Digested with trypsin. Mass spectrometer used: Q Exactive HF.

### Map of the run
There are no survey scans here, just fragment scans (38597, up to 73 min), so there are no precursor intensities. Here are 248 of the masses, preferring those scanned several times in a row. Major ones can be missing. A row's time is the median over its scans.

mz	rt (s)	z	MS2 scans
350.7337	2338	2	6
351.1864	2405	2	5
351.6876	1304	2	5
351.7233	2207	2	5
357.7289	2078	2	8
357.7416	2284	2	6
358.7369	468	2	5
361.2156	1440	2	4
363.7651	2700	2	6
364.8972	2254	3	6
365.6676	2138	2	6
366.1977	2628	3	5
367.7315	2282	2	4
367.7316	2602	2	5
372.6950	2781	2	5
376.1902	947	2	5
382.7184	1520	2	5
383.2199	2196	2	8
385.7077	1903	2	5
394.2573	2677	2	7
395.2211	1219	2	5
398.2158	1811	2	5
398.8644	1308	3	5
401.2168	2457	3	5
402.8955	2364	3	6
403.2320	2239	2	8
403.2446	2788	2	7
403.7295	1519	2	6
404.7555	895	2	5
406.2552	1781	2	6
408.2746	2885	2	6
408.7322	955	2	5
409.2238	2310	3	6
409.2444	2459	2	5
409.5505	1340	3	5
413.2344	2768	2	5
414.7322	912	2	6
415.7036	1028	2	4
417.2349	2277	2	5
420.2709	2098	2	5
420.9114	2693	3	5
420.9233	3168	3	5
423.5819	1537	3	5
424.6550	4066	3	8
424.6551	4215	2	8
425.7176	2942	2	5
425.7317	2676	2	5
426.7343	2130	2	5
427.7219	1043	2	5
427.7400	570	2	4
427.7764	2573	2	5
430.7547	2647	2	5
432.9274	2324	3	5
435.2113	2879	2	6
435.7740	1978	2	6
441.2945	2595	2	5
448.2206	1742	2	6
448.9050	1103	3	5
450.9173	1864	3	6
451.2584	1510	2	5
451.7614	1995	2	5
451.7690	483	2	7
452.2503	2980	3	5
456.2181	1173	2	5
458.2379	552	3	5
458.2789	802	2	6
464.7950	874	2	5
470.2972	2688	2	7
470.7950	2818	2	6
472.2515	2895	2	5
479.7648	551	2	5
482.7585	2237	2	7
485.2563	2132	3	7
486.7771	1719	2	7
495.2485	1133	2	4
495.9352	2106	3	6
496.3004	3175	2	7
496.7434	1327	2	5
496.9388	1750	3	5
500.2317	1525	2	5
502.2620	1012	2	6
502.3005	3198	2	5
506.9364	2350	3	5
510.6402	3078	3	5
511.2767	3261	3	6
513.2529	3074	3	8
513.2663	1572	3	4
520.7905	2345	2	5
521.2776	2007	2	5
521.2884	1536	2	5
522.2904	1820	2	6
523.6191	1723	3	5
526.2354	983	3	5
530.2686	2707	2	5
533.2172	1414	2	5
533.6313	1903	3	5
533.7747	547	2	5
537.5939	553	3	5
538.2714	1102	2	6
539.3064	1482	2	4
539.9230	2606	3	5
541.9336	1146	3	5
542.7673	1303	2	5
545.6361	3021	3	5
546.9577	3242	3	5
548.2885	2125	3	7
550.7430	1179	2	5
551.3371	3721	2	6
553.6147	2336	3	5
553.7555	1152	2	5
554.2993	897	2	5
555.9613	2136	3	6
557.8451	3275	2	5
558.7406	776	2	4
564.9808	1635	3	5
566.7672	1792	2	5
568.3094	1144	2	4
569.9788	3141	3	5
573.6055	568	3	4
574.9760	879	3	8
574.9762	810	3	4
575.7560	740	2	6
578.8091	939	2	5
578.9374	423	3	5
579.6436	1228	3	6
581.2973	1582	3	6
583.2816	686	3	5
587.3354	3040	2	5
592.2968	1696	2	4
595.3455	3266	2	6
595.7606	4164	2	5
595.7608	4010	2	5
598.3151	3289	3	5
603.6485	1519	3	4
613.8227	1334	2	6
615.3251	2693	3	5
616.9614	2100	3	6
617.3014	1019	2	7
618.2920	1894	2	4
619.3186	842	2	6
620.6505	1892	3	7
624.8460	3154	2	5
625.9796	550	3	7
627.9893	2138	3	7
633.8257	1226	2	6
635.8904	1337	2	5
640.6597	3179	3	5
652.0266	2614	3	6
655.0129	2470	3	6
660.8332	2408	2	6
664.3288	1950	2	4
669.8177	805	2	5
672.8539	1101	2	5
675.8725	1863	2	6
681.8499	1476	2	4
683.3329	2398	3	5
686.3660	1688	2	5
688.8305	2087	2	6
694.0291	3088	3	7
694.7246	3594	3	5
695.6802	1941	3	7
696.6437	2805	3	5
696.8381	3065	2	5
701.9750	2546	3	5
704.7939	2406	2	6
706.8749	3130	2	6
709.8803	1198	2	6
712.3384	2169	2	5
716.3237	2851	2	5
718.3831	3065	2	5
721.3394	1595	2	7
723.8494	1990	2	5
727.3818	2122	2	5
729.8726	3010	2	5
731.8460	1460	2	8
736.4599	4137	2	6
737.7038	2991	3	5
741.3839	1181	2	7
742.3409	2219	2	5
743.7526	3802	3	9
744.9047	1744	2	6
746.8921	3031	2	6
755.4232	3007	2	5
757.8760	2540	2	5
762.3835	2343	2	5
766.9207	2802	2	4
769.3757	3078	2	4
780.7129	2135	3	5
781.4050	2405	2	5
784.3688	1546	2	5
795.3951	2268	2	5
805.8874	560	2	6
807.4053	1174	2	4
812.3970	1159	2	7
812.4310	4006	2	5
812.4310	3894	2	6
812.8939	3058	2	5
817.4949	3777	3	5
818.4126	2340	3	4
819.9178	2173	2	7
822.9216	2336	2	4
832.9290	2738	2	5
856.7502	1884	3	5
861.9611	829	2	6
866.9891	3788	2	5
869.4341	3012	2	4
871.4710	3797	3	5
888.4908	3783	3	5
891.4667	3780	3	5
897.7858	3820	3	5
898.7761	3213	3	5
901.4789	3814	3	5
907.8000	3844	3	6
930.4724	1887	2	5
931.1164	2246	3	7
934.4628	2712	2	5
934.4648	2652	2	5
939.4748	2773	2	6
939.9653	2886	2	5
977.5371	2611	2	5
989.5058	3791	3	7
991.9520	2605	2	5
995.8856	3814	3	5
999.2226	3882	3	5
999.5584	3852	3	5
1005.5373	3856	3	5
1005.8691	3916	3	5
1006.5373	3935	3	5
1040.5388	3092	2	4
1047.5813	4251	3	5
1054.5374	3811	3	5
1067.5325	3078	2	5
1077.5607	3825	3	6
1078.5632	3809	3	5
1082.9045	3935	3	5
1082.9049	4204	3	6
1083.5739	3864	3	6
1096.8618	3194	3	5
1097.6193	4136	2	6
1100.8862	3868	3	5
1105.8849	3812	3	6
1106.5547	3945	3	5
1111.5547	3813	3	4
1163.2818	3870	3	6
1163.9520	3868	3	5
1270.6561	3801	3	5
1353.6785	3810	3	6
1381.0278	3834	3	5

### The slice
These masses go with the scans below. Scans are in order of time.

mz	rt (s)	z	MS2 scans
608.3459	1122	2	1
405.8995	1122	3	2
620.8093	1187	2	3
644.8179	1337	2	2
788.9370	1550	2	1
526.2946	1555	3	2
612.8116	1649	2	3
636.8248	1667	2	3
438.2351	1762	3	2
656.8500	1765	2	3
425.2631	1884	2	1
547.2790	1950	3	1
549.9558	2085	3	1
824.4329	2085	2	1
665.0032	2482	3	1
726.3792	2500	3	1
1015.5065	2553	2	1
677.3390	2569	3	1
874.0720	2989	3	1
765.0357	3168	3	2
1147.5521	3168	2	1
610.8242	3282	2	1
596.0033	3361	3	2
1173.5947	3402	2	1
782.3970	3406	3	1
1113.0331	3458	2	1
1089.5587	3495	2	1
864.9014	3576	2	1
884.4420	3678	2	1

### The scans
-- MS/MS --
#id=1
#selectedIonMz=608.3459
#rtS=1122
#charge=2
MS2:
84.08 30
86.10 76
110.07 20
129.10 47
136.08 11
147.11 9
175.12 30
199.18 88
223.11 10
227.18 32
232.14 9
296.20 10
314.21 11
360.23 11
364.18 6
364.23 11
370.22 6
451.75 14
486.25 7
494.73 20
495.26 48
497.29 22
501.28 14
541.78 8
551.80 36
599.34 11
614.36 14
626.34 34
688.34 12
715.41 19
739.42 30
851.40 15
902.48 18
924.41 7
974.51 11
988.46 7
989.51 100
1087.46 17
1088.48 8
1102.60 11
Peak assignments: [(84.08, "immonium K-NH3"), (86.10, "immonium L/I"), (110.07, "immonium H"), (136.08, "immonium Y"), (175.12, "y1+"), (199.18, "a2+"), (227.18, "b2+"), (296.20, "b3-H2O+"), (314.21, "b3+"), (360.23, "y3+"), (370.22, "y6++"), (451.75, "y7++"), (486.25, "y8-H2O++"), (495.26, "y8++"), (497.29, "y4+"), (551.80, "y9++"), (599.34, "parent-H2O++"), (626.34, "y5+"), (739.42, "y6+"), (902.48, "y7+"), (989.51, "y8+"), (1102.60, "y9+")]
Matches: {"ILSYIEHGKR": "near certain"}

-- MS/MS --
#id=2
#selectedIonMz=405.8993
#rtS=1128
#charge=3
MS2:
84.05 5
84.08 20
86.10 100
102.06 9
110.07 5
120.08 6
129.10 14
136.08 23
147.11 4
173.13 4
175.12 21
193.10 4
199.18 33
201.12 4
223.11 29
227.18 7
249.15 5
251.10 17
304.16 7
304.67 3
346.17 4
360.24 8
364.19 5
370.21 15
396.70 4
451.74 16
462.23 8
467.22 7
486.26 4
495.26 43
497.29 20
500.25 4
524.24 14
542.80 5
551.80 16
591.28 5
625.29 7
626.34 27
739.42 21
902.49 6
Same neutral mass as scan 1, at another charge and at about the same time. Shared peaks include that scan's y4+, y5+, y6+, y6++, y7+, y7++, y8++ and y9++.
Peak assignments: [(84.05, "immonium E-H2O"), (84.08, "immonium K-NH3"), (86.10, "immonium L/I"), (102.06, "immonium E"), (110.07, "immonium H"), (136.08, "immonium Y"), (173.13, "int. LS-CO"), (175.12, "y1+"), (199.18, "a2+"), (201.12, "int. LS"), (223.11, "int. SY-CO"), (227.18, "b2+"), (249.15, "y4++"), (251.10, "int. SY"), (304.67, "y5-H2O++"), (346.17, "int. LSY-H2O"), (360.24, "y3+"), (364.19, "int. LSY"), (370.21, "y6++"), (451.74, "y7++"), (486.26, "y8-H2O++"), (495.26, "y8++"), (497.29, "y4+"), (542.80, "y9-H2O++"), (551.80, "y9++"), (626.34, "y5+"), (739.42, "y6+"), (902.49, "y7+")]
Matches: {"ILSYIEHGKR": "near certain"}

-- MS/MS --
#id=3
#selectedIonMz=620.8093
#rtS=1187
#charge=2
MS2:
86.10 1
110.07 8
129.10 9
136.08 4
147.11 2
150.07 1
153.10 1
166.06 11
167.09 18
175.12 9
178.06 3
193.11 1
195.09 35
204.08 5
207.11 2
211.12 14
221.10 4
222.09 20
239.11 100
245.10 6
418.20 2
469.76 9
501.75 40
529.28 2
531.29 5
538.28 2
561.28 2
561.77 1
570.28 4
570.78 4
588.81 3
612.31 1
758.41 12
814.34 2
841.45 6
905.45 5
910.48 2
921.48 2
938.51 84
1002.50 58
Peak assignments: [(86.10, "immonium L/I"), (110.07, "immonium H"), (175.12, "y1+"), (211.12, "a2+"), (221.10, "b2-H2O+"), (239.11, "b2+"), (245.10, "int. PM[Oxidation]"), (418.20, "y3+"), (469.76, "y8-CH4SO++"), (501.75, "y8++"), (531.29, "y4+"), (538.28, "y9-CH4SO++"), (561.28, "y9-H2O++"), (561.77, "y9-NH3++"), (570.28, "y9++"), (570.78, "y9++ isotope"), (588.81, "parent-CH4SO++"), (758.41, "y6+"), (841.45, "y7-CH4SO+"), (905.45, "y7+"), (938.51, "y8-CH4SO+"), (1002.50, "y8+")]
Matches: {"THPM[Oxidation]NLLNER": "near certain"}

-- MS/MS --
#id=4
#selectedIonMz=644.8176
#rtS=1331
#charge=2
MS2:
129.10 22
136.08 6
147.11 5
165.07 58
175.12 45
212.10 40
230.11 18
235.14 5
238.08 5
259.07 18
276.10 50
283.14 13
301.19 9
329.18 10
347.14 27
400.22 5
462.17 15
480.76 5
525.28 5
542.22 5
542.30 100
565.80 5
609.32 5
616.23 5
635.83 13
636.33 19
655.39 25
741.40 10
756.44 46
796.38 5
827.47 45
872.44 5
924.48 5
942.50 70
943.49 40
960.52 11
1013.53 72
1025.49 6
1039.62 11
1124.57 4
Peak assignments: [(175.12, "y1+"), (212.10, "b2-CH4SO+"), (259.07, "b2-NH3+"), (276.10, "b2+"), (283.14, "b3-CH4SO+"), (347.14, "b3+"), (462.17, "b4+"), (525.28, "y5-NH3+"), (542.30, "y5+"), (655.39, "y6+"), (756.44, "y7+"), (827.47, "y8+"), (942.50, "y9+"), (1013.53, "y10+"), (1124.57, "y11-NH3+")]
Matches: {"M[Oxidation]QADATLPAAQR": "near certain"}

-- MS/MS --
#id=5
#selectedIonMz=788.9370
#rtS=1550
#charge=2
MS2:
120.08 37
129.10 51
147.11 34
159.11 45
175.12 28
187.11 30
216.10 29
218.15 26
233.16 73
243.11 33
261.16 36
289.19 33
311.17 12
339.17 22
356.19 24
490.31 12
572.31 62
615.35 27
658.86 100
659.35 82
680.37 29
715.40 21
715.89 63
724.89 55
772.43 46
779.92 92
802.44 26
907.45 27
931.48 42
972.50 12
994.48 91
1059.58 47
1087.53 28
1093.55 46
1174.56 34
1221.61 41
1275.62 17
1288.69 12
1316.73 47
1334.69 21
Peak assignments: [(120.08, "immonium F"), (129.10, "y1-H2O+"), (147.11, "y1+"), (218.15, "y2+"), (233.16, "a2+"), (261.16, "b2+"), (289.19, "y3+"), (615.35, "y11++"), (658.86, "y12++"), (680.37, "b12++"), (715.40, "y13++"), (715.89, "b13++"), (802.44, "y7+"), (931.48, "y8+"), (1059.58, "y9+"), (1288.69, "b11+"), (1316.73, "y12+")]
Matches: {"FLSGLKEERVEAAK": "near certain"}

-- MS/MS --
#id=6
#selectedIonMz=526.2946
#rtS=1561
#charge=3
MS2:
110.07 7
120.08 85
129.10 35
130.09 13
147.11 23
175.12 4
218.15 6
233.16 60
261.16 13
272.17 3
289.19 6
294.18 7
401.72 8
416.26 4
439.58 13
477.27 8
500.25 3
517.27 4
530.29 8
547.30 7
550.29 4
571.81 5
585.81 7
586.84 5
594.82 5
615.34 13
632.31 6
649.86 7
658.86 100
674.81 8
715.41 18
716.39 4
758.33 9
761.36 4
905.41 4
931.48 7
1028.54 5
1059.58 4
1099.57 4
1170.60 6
The same neutral mass as scan 5, at another charge and at about the same time. Shared peaks include scan 5's y1+, y2+, y3+, y8+, y9+, y11++, y12++ and y13++.
Peak assignments: [(120.08, "immonium F"), (129.10, "y1-H2O+"), (130.09, "y1-NH3+"), (147.11, "y1+"), (218.15, "y2+"), (233.16, "a2+"), (261.16, "b2+"), (289.19, "y3+"), (401.72, "y7++"), (439.58, "y12+++"), (477.27, "y13+++"), (530.29, "y9++"), (571.81, "b10-NH3++"), (586.84, "y10++"), (615.34, "y11++"), (649.86, "y12-H2O++"), (658.86, "y12++"), (715.41, "y13++"), (931.48, "y8+"), (1059.58, "y9+")]
Matches: {"FLSGLKEERVEAAK": "near certain"}

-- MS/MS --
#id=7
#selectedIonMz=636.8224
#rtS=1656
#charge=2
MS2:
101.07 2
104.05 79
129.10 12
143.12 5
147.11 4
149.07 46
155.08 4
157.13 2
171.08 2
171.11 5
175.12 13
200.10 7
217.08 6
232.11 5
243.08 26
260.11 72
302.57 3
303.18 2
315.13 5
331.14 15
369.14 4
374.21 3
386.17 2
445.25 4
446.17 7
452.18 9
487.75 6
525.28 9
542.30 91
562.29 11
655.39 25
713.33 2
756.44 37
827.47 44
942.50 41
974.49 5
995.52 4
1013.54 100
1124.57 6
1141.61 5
Against scan 4, this peptide measures about 15.99 Da lighter. Shared peaks include scan 4's y1+, y5+, y6+, y7+, y8+, y9+ and y10+. Moved by the same mass: that scan's b2+ to 260.11, b3+ to 331.14, b4+ to 446.17.
Peak assignments: [(101.07, "immonium Q"), (104.05, "immonium M"), (175.12, "y1+"), (200.10, "int. QA"), (232.11, "a2+"), (243.08, "b2-NH3+"), (260.11, "b2+"), (303.18, "y2+"), (315.13, "int. QAD"), (331.14, "b3+"), (374.21, "y3+"), (386.17, "int. QADA"), (445.25, "y4+"), (446.17, "b4+"), (525.28, "y5-NH3+"), (542.30, "y5+"), (562.29, "y11-H2O++"), (655.39, "y6+"), (713.33, "b7-H2O+"), (756.44, "y7+"), (827.47, "y8+"), (942.50, "y9+"), (995.52, "y10-H2O+"), (1013.54, "y10+"), (1124.57, "y11-NH3+"), (1141.61, "y11+")]
Matches: {"MQADATLPAAQR": "near certain"}

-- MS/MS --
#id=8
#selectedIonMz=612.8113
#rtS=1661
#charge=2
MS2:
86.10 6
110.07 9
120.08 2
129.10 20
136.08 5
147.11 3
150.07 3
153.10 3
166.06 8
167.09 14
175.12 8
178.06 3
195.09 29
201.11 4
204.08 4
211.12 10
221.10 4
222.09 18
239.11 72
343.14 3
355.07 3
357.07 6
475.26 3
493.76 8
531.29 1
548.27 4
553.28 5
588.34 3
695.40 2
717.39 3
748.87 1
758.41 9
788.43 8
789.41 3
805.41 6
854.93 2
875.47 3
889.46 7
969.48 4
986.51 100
Compared with scan 3, this peptide measures about 16.00 Da lighter. The peaks in common include that scan's b2+, y1+, y4+ and y6+. Moved by the same mass, divided by the ion's charge: scan 3's y7+ to 889.46, y8+ to 986.51, y8++ to 493.76.
Peak assignments: [(86.10, "immonium L/I"), (110.07, "immonium H"), (175.12, "y1+"), (211.12, "a2+"), (221.10, "b2-H2O+"), (239.11, "b2+"), (343.14, "int. PMN"), (493.76, "y8++"), (531.29, "y4+"), (553.28, "y9-H2O++"), (758.41, "y6+"), (789.41, "b7-H2O+"), (889.46, "y7+"), (969.48, "y8-NH3+"), (986.51, "y8+")]
Matches: {"THPMNLLNER": "near certain"}

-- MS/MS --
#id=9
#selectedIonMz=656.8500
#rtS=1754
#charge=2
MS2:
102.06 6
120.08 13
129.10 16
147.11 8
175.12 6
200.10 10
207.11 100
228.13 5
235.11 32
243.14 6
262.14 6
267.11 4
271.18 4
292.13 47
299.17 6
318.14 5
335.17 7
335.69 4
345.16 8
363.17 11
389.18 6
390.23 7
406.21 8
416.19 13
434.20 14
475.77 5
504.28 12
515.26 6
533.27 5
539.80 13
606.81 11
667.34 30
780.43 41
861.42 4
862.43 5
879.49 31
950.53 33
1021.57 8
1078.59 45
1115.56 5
Peak assignments: [(120.08, "immonium F"), (129.10, "y1-H2O+"), (147.11, "y1+"), (200.10, "int. GAA"), (207.11, "a2+"), (235.11, "b2+"), (243.14, "int. NK"), (262.14, "y2+"), (292.13, "b3+"), (299.17, "int. GAAV"), (335.17, "a4+"), (345.16, "b4-H2O+"), (363.17, "b4+"), (390.23, "y3+"), (406.21, "a5+"), (416.19, "b5-H2O+"), (434.20, "b5+"), (475.77, "y8++"), (504.28, "y4+"), (515.26, "b6-H2O+"), (533.27, "b6+"), (539.80, "y10++"), (667.34, "y5+"), (780.43, "y6+"), (879.49, "y7+"), (950.53, "y8+"), (1021.57, "y9+"), (1078.59, "y10+")]
Matches: {"SFGAAVIYNKDK": "near certain"}

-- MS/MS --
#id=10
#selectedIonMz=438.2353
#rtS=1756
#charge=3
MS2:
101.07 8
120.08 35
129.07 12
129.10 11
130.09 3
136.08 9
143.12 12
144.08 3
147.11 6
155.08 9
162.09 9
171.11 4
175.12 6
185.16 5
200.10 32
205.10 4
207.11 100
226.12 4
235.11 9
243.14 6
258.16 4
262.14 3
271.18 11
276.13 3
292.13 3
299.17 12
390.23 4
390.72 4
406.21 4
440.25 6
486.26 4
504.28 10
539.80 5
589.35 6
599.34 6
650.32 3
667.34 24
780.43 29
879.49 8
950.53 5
Same neutral mass as scan 9, in a different charge state and at about the same time. Recurring here: that scan's y2+, y3+, y4+, y5+, y6+, y7+, y8+ and y10++.
Peak assignments: [(101.07, "int. GA-CO"), (120.08, "immonium F"), (129.07, "int. GA"), (129.10, "y1-H2O+"), (130.09, "y1-NH3+"), (136.08, "immonium Y"), (143.12, "int. AV-CO"), (147.11, "y1+"), (171.11, "int. AV"), (200.10, "int. GAA"), (205.10, "int. FG"), (207.11, "a2+"), (235.11, "b2+"), (243.14, "int. NK"), (262.14, "y2+"), (276.13, "int. FGA"), (292.13, "b3+"), (299.17, "int. GAAV"), (390.23, "y3+"), (390.72, "y6++"), (406.21, "int. YNK"), (440.25, "y7++"), (504.28, "y4+"), (539.80, "y10++"), (650.32, "y5-NH3+"), (667.34, "y5+"), (780.43, "y6+"), (879.49, "y7+"), (950.53, "y8+")]
Matches: {"SFGAAVIYNKDK": "near certain"}

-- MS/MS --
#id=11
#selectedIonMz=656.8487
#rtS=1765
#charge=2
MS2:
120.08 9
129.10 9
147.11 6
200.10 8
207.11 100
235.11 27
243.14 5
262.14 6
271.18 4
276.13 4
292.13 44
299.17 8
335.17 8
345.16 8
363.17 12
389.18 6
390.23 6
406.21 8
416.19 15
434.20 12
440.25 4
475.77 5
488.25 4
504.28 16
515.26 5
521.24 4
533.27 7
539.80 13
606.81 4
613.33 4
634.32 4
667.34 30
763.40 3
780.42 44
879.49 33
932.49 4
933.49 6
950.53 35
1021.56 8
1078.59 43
Same neutral mass as scan 10, in a different charge state and at about the same time. The peaks in common include scan 10's y3+, y4+, y5+, y6+, y7+, y7++, y8+ and y10++.
Peak assignments: [(120.08, "immonium F"), (129.10, "y1-H2O+"), (147.11, "y1+"), (200.10, "int. GAA"), (207.11, "a2+"), (235.11, "b2+"), (243.14, "int. NK"), (262.14, "y2+"), (276.13, "int. FGA"), (292.13, "b3+"), (299.17, "int. GAAV"), (335.17, "a4+"), (345.16, "b4-H2O+"), (363.17, "b4+"), (390.23, "y3+"), (406.21, "a5+"), (416.19, "b5-H2O+"), (434.20, "b5+"), (440.25, "y7++"), (475.77, "y8++"), (504.28, "y4+"), (515.26, "b6-H2O+"), (521.24, "int. YNKD"), (533.27, "b6+"), (539.80, "y10++"), (613.33, "y11++"), (667.34, "y5+"), (763.40, "y6-NH3+"), (780.42, "y6+"), (879.49, "y7+"), (950.53, "y8+"), (1021.56, "y9+"), (1078.59, "y10+")]
Matches: {"SFGAAVIYNKDK": "near certain"}

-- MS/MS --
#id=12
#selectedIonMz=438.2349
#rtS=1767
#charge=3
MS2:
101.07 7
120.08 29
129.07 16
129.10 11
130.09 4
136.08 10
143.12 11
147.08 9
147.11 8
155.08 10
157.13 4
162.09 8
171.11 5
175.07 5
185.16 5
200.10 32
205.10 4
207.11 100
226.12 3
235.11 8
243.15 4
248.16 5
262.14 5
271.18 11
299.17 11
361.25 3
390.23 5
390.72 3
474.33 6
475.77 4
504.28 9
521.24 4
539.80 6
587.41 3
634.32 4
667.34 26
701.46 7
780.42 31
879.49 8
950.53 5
The same neutral mass as scan 11, at another charge and at about the same time. Recurring here: that scan's y3+, y4+, y5+, y6+, y7+, y8+, y8++ and y10++.
Peak assignments: [(101.07, "int. GA-CO"), (120.08, "immonium F"), (129.07, "int. GA"), (129.10, "y1-H2O+"), (130.09, "y1-NH3+"), (136.08, "immonium Y"), (143.12, "int. AV-CO"), (147.11, "y1+"), (171.11, "int. AV"), (200.10, "int. GAA"), (205.10, "int. FG"), (207.11, "a2+"), (235.11, "b2+"), (243.15, "int. NK"), (262.14, "y2+"), (299.17, "int. GAAV"), (390.23, "y3+"), (390.72, "y6++"), (475.77, "y8++"), (504.28, "y4+"), (521.24, "int. YNKD"), (539.80, "y10++"), (667.34, "y5+"), (780.42, "y6+"), (879.49, "y7+"), (950.53, "y8+")]
Matches: {"SFGAAVIYNKDK": "near certain"}

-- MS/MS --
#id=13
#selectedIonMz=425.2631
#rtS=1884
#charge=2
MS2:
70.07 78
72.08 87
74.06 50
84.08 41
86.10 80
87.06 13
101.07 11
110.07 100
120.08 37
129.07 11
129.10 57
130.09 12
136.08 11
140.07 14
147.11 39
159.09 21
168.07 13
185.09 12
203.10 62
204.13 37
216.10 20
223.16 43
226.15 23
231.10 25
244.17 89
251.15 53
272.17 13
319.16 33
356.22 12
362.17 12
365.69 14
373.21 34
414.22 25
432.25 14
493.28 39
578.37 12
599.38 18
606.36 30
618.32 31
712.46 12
Peak assignments: [(70.07, "immonium P"), (84.08, "immonium K-NH3"), (86.10, "immonium L/I"), (110.07, "immonium H"), (129.10, "y1-H2O+"), (130.09, "y1-NH3+"), (147.11, "y1+"), (223.16, "a2+"), (226.15, "y2-H2O+"), (244.17, "y2+"), (251.15, "b2+"), (356.22, "int. LLE"), (493.28, "b4+"), (578.37, "a5+"), (599.38, "y5+"), (606.36, "b5+"), (712.46, "y6+")]
Matches: {"HLLELPK": "near certain"}

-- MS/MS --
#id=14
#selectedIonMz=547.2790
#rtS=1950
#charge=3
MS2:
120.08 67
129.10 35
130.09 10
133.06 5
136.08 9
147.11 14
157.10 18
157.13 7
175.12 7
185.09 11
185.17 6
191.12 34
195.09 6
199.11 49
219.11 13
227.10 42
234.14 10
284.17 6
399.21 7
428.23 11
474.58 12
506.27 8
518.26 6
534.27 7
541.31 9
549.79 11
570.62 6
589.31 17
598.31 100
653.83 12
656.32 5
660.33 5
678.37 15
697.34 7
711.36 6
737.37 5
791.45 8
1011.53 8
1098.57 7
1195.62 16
Peak assignments: [(120.08, "immonium F"), (129.10, "y1-H2O+"), (130.09, "y1-NH3+"), (136.08, "immonium Y"), (147.11, "y1+"), (157.10, "int. PS-CO"), (185.09, "int. PS"), (191.12, "a2+"), (195.09, "int. GH"), (199.11, "int. PE-CO"), (219.11, "b2+"), (227.10, "int. PE"), (234.14, "y2+"), (428.23, "y4+"), (474.58, "y13+++"), (506.27, "y9++"), (518.26, "int. PSGYL"), (541.31, "y5+"), (549.79, "y10++"), (589.31, "y11-H2O++"), (598.31, "y11++"), (653.83, "y12-H2O++"), (678.37, "y6+"), (711.36, "y13++"), (791.45, "y7+"), (1011.53, "y9+"), (1098.57, "y10+"), (1195.62, "y11+")]
Matches: {"FAPEPSGYLHIGHSK": "near certain"}

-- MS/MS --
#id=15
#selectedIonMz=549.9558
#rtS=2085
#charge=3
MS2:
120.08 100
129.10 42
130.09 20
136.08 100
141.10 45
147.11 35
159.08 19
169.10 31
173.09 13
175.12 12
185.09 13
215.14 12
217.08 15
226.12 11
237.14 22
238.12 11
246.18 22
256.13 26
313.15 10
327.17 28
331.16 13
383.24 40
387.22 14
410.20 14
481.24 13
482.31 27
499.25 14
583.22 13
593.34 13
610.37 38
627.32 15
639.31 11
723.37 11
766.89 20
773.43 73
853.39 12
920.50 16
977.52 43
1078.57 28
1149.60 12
Peak assignments: [(120.08, "immonium F"), (129.10, "y1-H2O+"), (130.09, "y1-NH3+"), (136.08, "immonium Y"), (141.10, "a2+"), (147.11, "y1+"), (159.08, "int. SA"), (169.10, "b2+"), (173.09, "int. AT"), (185.09, "int. PS"), (237.14, "int. VH"), (238.12, "b3-H2O+"), (246.18, "y2+"), (256.13, "b3+"), (327.17, "b4+"), (331.16, "int. SAAT"), (383.24, "y3+"), (387.22, "y6++"), (481.24, "b6-H2O+"), (482.31, "y4+"), (499.25, "b6+"), (593.34, "y5-NH3+"), (610.37, "y5+"), (773.43, "y6+"), (920.50, "y7+"), (977.52, "y8+"), (1078.57, "y9+"), (1149.60, "y10+")]
Matches: {"APSAATATGFYQVHVK": "near certain"}

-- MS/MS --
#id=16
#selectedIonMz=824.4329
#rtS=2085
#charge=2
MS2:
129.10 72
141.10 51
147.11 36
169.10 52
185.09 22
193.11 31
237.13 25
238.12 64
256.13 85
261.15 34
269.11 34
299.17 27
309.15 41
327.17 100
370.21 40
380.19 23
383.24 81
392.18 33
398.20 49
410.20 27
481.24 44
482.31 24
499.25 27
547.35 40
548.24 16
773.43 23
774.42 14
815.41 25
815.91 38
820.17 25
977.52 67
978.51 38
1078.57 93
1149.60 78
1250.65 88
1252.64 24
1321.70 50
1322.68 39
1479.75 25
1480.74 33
Same neutral mass as scan 15, at another charge and at about the same time. The peaks in common include that scan's b6+, y1+, y3+, y4+, y6+, y8+, y9+ and y10+.
Peak assignments: [(129.10, "y1-H2O+"), (141.10, "a2+"), (147.11, "y1+"), (169.10, "b2+"), (185.09, "int. PS"), (237.13, "int. VH"), (238.12, "b3-H2O+"), (256.13, "b3+"), (299.17, "a4+"), (309.15, "b4-H2O+"), (327.17, "b4+"), (370.21, "a5+"), (380.19, "b5-H2O+"), (383.24, "y3+"), (398.20, "b5+"), (481.24, "b6-H2O+"), (482.31, "y4+"), (499.25, "b6+"), (773.43, "y6+"), (815.41, "parent-H2O++"), (815.91, "parent-NH3++"), (977.52, "y8+"), (1078.57, "y9+"), (1149.60, "y10+"), (1250.65, "y11+"), (1321.70, "y12+"), (1479.75, "y14+")]
Matches: {"APSAATATGFYQVHVK": "very likely"}

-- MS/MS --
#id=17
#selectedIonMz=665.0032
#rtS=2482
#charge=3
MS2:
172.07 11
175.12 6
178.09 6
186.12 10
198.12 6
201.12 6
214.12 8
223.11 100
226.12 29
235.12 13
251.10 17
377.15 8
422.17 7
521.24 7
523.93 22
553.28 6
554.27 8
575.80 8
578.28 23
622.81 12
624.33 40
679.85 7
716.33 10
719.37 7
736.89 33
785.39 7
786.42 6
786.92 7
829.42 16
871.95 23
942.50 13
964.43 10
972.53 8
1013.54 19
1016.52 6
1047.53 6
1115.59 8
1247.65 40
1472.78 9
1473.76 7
Peak assignments: [(172.07, "int. GN"), (175.12, "y1+"), (186.12, "int. NV-CO"), (198.12, "int. PQ-CO"), (214.12, "int. NV"), (223.11, "a2+"), (226.12, "int. PQ"), (235.12, "int. PH"), (251.10, "b2+"), (422.17, "b4+"), (521.24, "b5+"), (553.28, "y4+"), (575.80, "y9++"), (624.33, "y10++"), (679.85, "y11-NH3++"), (716.33, "y5+"), (736.89, "y12++"), (786.42, "y13++"), (786.92, "y13++ isotope"), (829.42, "y6+"), (871.95, "y15++"), (942.50, "y7+"), (1013.54, "y8+"), (1247.65, "y10+")]
Matches: {"SYGNVPQPHAILYYSQR": "near certain"}

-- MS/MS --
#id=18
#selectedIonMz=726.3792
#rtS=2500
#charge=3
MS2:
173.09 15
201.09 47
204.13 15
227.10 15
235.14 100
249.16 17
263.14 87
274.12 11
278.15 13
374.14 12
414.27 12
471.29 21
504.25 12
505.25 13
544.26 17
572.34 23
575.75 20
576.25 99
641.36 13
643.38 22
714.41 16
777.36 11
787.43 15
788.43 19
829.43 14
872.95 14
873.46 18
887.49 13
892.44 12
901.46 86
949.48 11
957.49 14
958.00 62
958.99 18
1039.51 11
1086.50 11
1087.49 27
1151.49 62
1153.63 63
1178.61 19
Peak assignments: [(173.09, "int. AT"), (201.09, "int. EA"), (204.13, "y2+"), (235.14, "a2+"), (263.14, "b2+"), (504.25, "b9-NH3++"), (641.36, "y13++"), (872.95, "y17++"), (892.44, "y18-H2O++"), (901.46, "y18++"), (949.48, "y19-NH3++"), (958.00, "y19++"), (1153.63, "y12+")]
Matches: {"VYIGSFNDKPINEAATGPVGK": "very likely"}

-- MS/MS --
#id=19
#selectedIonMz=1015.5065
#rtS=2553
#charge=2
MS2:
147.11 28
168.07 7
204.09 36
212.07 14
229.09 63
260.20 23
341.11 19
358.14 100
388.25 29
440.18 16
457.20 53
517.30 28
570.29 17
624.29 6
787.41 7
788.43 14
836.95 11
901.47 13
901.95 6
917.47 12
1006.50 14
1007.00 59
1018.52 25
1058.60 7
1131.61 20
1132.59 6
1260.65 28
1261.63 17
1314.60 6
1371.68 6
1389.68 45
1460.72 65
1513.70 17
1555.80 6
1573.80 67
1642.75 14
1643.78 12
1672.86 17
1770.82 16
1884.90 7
Peak assignments: [(147.11, "y1+"), (212.07, "b2-NH3+"), (229.09, "b2+"), (260.20, "y2+"), (341.11, "b3-NH3+"), (358.14, "b3+"), (388.25, "y4+"), (440.18, "b4-NH3+"), (457.20, "b4+"), (517.30, "y5+"), (570.29, "b5+"), (624.29, "b6-NH3+"), (787.41, "y14++"), (788.43, "y7+"), (836.95, "y15++"), (901.47, "y16++"), (917.47, "y8+"), (1006.50, "parent-H2O++"), (1007.00, "parent-NH3++"), (1018.52, "y9+"), (1131.61, "y10+"), (1260.65, "y11+"), (1371.68, "y12-H2O+"), (1389.68, "y12+"), (1460.72, "y13+"), (1513.70, "b13+"), (1555.80, "y14-H2O+"), (1573.80, "y14+"), (1642.75, "b14+"), (1672.86, "y15+"), (1770.82, "b16+")]
Matches: {"NNEVLAEEITERDEGALK": "near certain"}

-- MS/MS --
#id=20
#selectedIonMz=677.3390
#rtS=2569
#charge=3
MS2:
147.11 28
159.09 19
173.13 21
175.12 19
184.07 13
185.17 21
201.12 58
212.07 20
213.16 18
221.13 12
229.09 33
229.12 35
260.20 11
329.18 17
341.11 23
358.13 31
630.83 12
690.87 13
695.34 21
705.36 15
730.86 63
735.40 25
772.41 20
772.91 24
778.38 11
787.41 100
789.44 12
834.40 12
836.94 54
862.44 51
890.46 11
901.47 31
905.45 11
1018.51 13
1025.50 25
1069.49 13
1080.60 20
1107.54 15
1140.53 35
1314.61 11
The same neutral mass as scan 19, in a different charge state and at about the same time. Recurring here: that scan's b2+, b3+, y1+, y2+, y9+, y14++, y15++ and y16++.
Peak assignments: [(147.11, "y1+"), (185.17, "int. VL-CO"), (201.12, "int. EV-CO"), (212.07, "b2-NH3+"), (213.16, "int. VL"), (229.09, "b2+"), (229.12, "int. EV"), (260.20, "y2+"), (341.11, "b3-NH3+"), (358.13, "b3+"), (630.83, "y11++"), (695.34, "y12++"), (730.86, "y13++"), (787.41, "y14++"), (836.94, "y15++"), (901.47, "y16++"), (1018.51, "y9+")]
Matches: {"NNEVLAEEITERDEGALK": "near certain"}

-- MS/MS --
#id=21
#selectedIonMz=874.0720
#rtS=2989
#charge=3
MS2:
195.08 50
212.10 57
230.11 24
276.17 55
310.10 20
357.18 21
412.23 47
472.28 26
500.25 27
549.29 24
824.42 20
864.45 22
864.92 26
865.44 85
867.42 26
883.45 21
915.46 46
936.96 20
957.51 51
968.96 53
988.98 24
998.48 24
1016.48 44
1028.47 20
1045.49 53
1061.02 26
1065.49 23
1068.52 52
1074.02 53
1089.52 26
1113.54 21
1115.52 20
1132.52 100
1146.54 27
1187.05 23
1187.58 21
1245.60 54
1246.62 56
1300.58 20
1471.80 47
Peak assignments: [(195.08, "b2-NH3+"), (212.10, "b2+"), (310.10, "b3-NH3+"), (357.18, "int. QDL"), (412.23, "y3+"), (549.29, "y4+"), (883.45, "y15-CH4SO++"), (915.46, "y15++"), (988.98, "y16++"), (1028.47, "y8-NH3+"), (1045.49, "y8+"), (1061.02, "y18++"), (1068.52, "y9-CH4SO+"), (1089.52, "y19++"), (1132.52, "y9+"), (1245.60, "y10+")]
Matches: {"NPDDGGSFVQDLEISTM[Oxidation]FTHHQK picked at isotope +1": "very likely"}

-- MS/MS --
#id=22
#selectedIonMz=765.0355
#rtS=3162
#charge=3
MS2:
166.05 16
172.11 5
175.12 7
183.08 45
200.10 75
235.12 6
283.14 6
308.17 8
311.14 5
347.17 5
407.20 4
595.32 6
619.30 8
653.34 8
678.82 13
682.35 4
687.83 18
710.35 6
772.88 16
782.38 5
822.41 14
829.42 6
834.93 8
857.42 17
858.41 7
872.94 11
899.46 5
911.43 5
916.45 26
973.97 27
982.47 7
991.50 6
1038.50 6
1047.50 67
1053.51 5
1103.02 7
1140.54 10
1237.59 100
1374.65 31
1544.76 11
Peak assignments: [(172.11, "a2+"), (175.12, "y1+"), (183.08, "b2-NH3+"), (200.10, "b2+"), (235.12, "int. HP"), (308.17, "int. GIH"), (347.17, "b3+"), (407.20, "y3+"), (619.30, "y11++"), (653.34, "y5+"), (678.82, "y12-H2O++"), (687.83, "y12++"), (772.88, "y14++"), (782.38, "y6+"), (822.41, "y15++"), (872.94, "y16++"), (911.43, "y7+"), (916.45, "y17++"), (973.97, "y18++"), (982.47, "y8+"), (1038.50, "b10-H2O+"), (1047.50, "y19++"), (1053.51, "y9+"), (1103.02, "y20-NH3++"), (1140.54, "y10+"), (1237.59, "y11+"), (1374.65, "y12+"), (1544.76, "y14+")]
Matches: {"AQFDSTVGIHPSAAEEFVTMR": "near certain"}

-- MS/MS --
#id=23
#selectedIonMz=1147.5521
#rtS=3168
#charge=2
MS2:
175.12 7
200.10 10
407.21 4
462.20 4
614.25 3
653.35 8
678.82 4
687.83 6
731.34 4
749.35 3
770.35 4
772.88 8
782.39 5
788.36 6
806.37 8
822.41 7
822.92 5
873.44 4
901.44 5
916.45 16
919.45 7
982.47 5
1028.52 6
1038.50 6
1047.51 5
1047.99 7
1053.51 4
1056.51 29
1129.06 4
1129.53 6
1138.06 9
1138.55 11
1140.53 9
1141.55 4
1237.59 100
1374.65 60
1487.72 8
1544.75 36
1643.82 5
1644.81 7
Peak assignments: [(175.12, "y1+"), (200.10, "b2+"), (407.21, "y3+"), (462.20, "b4+"), (653.35, "y5+"), (678.82, "y12-H2O++"), (687.83, "y12++"), (731.34, "b7-H2O+"), (749.35, "b7+"), (772.88, "y14++"), (782.39, "y6+"), (788.36, "b8-H2O+"), (806.37, "b8+"), (822.41, "y15++"), (901.44, "b9-H2O+"), (916.45, "y17++"), (919.45, "b9+"), (982.47, "y8+"), (1028.52, "a10+"), (1038.50, "b10-H2O+"), (1047.51, "y19++"), (1053.51, "y9+"), (1056.51, "b10+"), (1138.55, "parent-NH3++"), (1140.53, "y10+"), (1237.59, "y11+"), (1374.65, "y12+"), (1487.72, "y13+"), (1544.75, "y14+"), (1643.82, "y15+"), (1644.81, "y15+ isotope")]
Matches: {"AQFDSTVGIHPSAAEEFVTMR picked at isotope +1": "near certain"}

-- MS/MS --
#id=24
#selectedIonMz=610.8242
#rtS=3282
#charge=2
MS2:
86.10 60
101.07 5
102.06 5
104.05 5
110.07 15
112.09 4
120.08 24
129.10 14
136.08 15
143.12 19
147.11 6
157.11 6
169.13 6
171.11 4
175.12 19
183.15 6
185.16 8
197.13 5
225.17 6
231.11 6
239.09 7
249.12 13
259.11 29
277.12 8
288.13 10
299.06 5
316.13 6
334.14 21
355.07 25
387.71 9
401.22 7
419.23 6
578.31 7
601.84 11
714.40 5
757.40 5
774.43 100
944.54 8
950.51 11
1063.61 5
Peak assignments: [(86.10, "immonium L/I"), (101.07, "immonium Q"), (102.06, "a1+"), (112.09, "immonium R-NH3"), (120.08, "immonium F"), (143.12, "int. GI-CO"), (157.11, "y1-H2O+"), (169.13, "int. PV-CO"), (171.11, "int. GI"), (175.12, "y1+"), (197.13, "int. PV"), (249.12, "a2+"), (259.11, "b2-H2O+"), (277.12, "b2+"), (316.13, "b3-H2O+"), (334.14, "b3+"), (387.71, "y6++"), (578.31, "y4+"), (757.40, "y6-NH3+"), (774.43, "y6+"), (944.54, "y8+")]
Matches: {"EFGIPVQFQR": "near certain"}

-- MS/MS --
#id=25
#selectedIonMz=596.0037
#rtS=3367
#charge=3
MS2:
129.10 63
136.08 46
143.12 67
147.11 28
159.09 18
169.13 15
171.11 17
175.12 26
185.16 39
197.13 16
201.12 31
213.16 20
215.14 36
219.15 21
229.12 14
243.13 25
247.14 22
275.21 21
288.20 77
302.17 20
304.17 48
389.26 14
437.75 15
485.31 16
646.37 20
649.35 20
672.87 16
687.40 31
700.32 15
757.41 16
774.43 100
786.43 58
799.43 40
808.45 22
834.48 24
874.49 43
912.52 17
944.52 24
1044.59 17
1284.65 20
Peak assignments: [(129.10, "y1-H2O+"), (143.12, "a2+"), (147.11, "y1+"), (171.11, "b2+"), (275.21, "y2+"), (437.75, "y7++"), (646.37, "y5+"), (757.41, "y6-H2O+"), (799.43, "b8+"), (808.45, "y14++"), (874.49, "y7+"), (912.52, "b9+"), (1044.59, "y9+")]
Matches: {"GIDKTVQGLVEELEKK": "very likely"}

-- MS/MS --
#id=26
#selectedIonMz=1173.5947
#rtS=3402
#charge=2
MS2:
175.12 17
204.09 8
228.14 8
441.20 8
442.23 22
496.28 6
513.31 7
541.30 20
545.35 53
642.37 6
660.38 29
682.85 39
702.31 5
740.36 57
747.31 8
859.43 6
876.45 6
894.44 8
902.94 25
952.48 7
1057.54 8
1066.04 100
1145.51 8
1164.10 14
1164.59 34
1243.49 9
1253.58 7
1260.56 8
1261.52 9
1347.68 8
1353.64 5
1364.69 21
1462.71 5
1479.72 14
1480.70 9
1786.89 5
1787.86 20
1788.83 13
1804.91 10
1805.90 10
Peak assignments: [(175.12, "y1+"), (228.14, "int. LN"), (441.20, "int. PLDD"), (442.23, "b4+"), (513.31, "a5+"), (541.30, "b5+"), (545.35, "y4+"), (642.37, "y5-H2O+"), (660.38, "y5+"), (682.85, "y11++"), (702.31, "int. PLDDNF"), (740.36, "y12++"), (859.43, "y7-NH3+"), (876.45, "y7+"), (894.44, "y15-NH3++"), (902.94, "y15++"), (952.48, "y16++"), (1066.04, "y18++"), (1364.69, "y11+"), (1479.72, "y12+"), (1787.86, "y15-NH3+")]
Matches: {"VDLNVPLDDNFNITDDTRIR picked at isotope +1": "very likely"}

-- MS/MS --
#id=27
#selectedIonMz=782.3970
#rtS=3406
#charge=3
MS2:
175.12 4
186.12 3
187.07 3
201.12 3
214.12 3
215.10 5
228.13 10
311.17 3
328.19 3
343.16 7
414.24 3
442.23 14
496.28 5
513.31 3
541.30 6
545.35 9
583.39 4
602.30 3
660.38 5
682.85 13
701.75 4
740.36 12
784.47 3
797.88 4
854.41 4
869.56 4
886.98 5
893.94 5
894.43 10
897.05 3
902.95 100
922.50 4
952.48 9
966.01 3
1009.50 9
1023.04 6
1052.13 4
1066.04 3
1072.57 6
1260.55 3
Peak assignments: [(175.12, "y1+"), (186.12, "int. NV-CO"), (214.12, "int. NV"), (215.10, "b2+"), (228.13, "int. LN"), (311.17, "int. NVP"), (328.19, "b3+"), (343.16, "int. DLN"), (442.23, "b4+"), (513.31, "a5+"), (541.30, "b5+"), (545.35, "y4+"), (660.38, "y5+"), (682.85, "y11++"), (740.36, "y12++"), (797.88, "y13++"), (854.41, "y14++"), (893.94, "y15-H2O++"), (894.43, "y15-NH3++"), (902.95, "y15++"), (952.48, "y16++"), (1009.50, "y17++"), (1066.04, "y18++")]
Matches: {"VDLNVPLDDNFNITDDTRIR": "near certain"}

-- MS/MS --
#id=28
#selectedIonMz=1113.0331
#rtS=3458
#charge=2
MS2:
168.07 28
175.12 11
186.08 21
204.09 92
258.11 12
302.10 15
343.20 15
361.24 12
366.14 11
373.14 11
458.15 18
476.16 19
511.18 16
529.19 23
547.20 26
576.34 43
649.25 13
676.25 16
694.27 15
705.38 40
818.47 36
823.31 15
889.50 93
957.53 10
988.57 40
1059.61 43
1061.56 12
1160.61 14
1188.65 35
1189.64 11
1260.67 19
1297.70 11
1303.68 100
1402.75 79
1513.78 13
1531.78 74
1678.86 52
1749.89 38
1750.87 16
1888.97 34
Peak assignments: [(258.11, "int. GEA"), (302.10, "int. DGE"), (343.20, "int. QTI"), (361.24, "y3+"), (373.14, "int. DGEA"), (458.15, "b5-H2O+"), (476.16, "b5+"), (529.19, "b6-H2O+"), (547.20, "b6+"), (576.34, "y5+"), (694.27, "b7+"), (705.38, "y6+"), (818.47, "y7+"), (823.31, "b8+"), (889.50, "y8+"), (988.57, "y9+"), (1059.61, "y10+"), (1188.65, "y11+"), (1303.68, "y12+"), (1402.75, "y13+"), (1513.78, "y14-H2O+"), (1531.78, "y14+"), (1678.86, "y15+"), (1749.89, "y16+")]
Matches: {"SSDGEAFEVDEAVALESQTIK": "very likely"}

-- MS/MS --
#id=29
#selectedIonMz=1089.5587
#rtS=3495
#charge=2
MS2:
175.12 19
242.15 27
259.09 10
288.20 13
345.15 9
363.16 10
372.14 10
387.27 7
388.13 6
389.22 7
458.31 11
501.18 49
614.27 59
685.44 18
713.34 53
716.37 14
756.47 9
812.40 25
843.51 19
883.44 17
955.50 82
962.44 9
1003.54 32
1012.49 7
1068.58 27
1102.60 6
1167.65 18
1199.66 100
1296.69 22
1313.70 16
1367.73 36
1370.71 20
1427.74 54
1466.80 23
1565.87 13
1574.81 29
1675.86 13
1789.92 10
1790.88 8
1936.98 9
Peak assignments: [(175.12, "y1+"), (242.15, "b2+"), (288.20, "y2+"), (345.15, "int. FNT-H2O"), (363.16, "int. FNT"), (387.27, "y3+"), (389.22, "b3+"), (458.31, "y4+"), (685.44, "y7+"), (756.47, "y8+"), (843.51, "y9+"), (962.44, "b9-NH3+"), (1003.54, "y10+"), (1102.60, "y11+"), (1199.66, "y12+"), (1313.70, "y13+"), (1370.71, "y14+"), (1427.74, "y15+"), (1574.81, "y16+"), (1675.86, "y17+"), (1789.92, "y18+"), (1936.98, "y19+")]
Matches: {"IQFNTFGGNPVC[Carbamidomethyl]SAGGLAVLR": "near certain"}

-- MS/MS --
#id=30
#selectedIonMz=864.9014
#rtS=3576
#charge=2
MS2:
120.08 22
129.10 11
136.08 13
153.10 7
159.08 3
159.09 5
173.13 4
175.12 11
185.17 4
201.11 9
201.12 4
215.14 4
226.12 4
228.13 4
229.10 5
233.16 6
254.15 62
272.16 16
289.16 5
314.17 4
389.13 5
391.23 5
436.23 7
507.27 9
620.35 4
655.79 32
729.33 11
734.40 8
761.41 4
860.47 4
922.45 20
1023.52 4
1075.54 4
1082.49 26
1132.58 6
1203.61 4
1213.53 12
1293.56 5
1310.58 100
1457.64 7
Peak assignments: [(120.08, "immonium F"), (159.08, "b2+"), (175.12, "y1+"), (215.14, "int. TL"), (228.13, "int. NL"), (254.15, "b3-H2O+"), (272.16, "b3+"), (289.16, "y2+"), (389.13, "int. PMC[Carbamidomethyl]"), (436.23, "y3+"), (507.27, "y4+"), (620.35, "y5+"), (655.79, "y11++"), (729.33, "y12++"), (734.40, "y6+"), (922.45, "y8+"), (1082.49, "y9+"), (1213.53, "y10+"), (1310.58, "y11+"), (1457.64, "y12+")]
Matches: {"GTLFPMC[Carbamidomethyl]GMNLAFNR": "near certain"}

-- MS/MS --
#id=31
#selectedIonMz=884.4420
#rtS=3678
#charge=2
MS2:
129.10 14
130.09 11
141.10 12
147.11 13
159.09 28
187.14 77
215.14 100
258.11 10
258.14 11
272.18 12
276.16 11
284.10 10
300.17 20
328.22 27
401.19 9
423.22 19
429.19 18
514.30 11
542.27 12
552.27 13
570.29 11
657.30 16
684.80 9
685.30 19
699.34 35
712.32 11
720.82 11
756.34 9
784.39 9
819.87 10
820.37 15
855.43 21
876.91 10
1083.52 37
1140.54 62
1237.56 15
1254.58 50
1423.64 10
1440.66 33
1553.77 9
Peak assignments: [(129.10, "y1-H2O+"), (130.09, "y1-NH3+"), (147.11, "y1+"), (159.09, "immonium W"), (187.14, "a2+"), (215.14, "b2+"), (272.18, "int. IW-CO"), (276.16, "y2+"), (300.17, "int. IW"), (328.22, "b3+"), (423.22, "y3+"), (514.30, "b4+"), (552.27, "y4+"), (699.34, "y5+"), (712.32, "y12-NH3++"), (855.43, "y7+"), (1083.52, "y9+"), (1140.54, "y10+"), (1237.56, "y11-NH3+"), (1254.58, "y11+"), (1423.64, "y12-NH3+"), (1440.66, "y12+")]
Matches: {"TIIWNGPMGVFEFEK": "near certain"}

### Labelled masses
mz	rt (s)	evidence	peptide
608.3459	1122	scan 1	ILSYIEHGKR
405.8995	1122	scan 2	ILSYIEHGKR
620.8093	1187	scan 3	THPM[Oxidation]NLLNER
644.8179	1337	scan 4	M[Oxidation]QADATLPAAQR
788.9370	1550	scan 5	FLSGLKEERVEAAK
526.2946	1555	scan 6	FLSGLKEERVEAAK
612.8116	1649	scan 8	THPMNLLNER
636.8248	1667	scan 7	MQADATLPAAQR
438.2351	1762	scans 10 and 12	SFGAAVIYNKDK
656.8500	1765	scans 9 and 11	SFGAAVIYNKDK
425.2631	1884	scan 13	HLLELPK
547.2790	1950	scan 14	FAPEPSGYLHIGHSK
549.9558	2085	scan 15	APSAATATGFYQVHVK
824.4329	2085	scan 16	APSAATATGFYQVHVK
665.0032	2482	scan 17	SYGNVPQPHAILYYSQR
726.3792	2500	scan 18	VYIGSFNDKPINEAATGPVGK
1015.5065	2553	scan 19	NNEVLAEEITERDEGALK
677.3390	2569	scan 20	NNEVLAEEITERDEGALK
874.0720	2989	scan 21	NPDDGGSFVQDLEISTM[Oxidation]FTHHQK picked at isotope +1
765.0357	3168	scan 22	AQFDSTVGIHPSAAEEFVTMR
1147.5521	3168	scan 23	AQFDSTVGIHPSAAEEFVTMR picked at isotope +1
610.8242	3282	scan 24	EFGIPVQFQR
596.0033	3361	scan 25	GIDKTVQGLVEELEKK
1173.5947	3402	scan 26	VDLNVPLDDNFNITDDTRIR picked at isotope +1
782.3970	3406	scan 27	VDLNVPLDDNFNITDDTRIR
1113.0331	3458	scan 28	SSDGEAFEVDEAVALESQTIK
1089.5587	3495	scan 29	IQFNTFGGNPVC[Carbamidomethyl]SAGGLAVLR
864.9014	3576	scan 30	GTLFPMC[Carbamidomethyl]GMNLAFNR
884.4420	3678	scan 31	TIIWNGPMGVFEFEK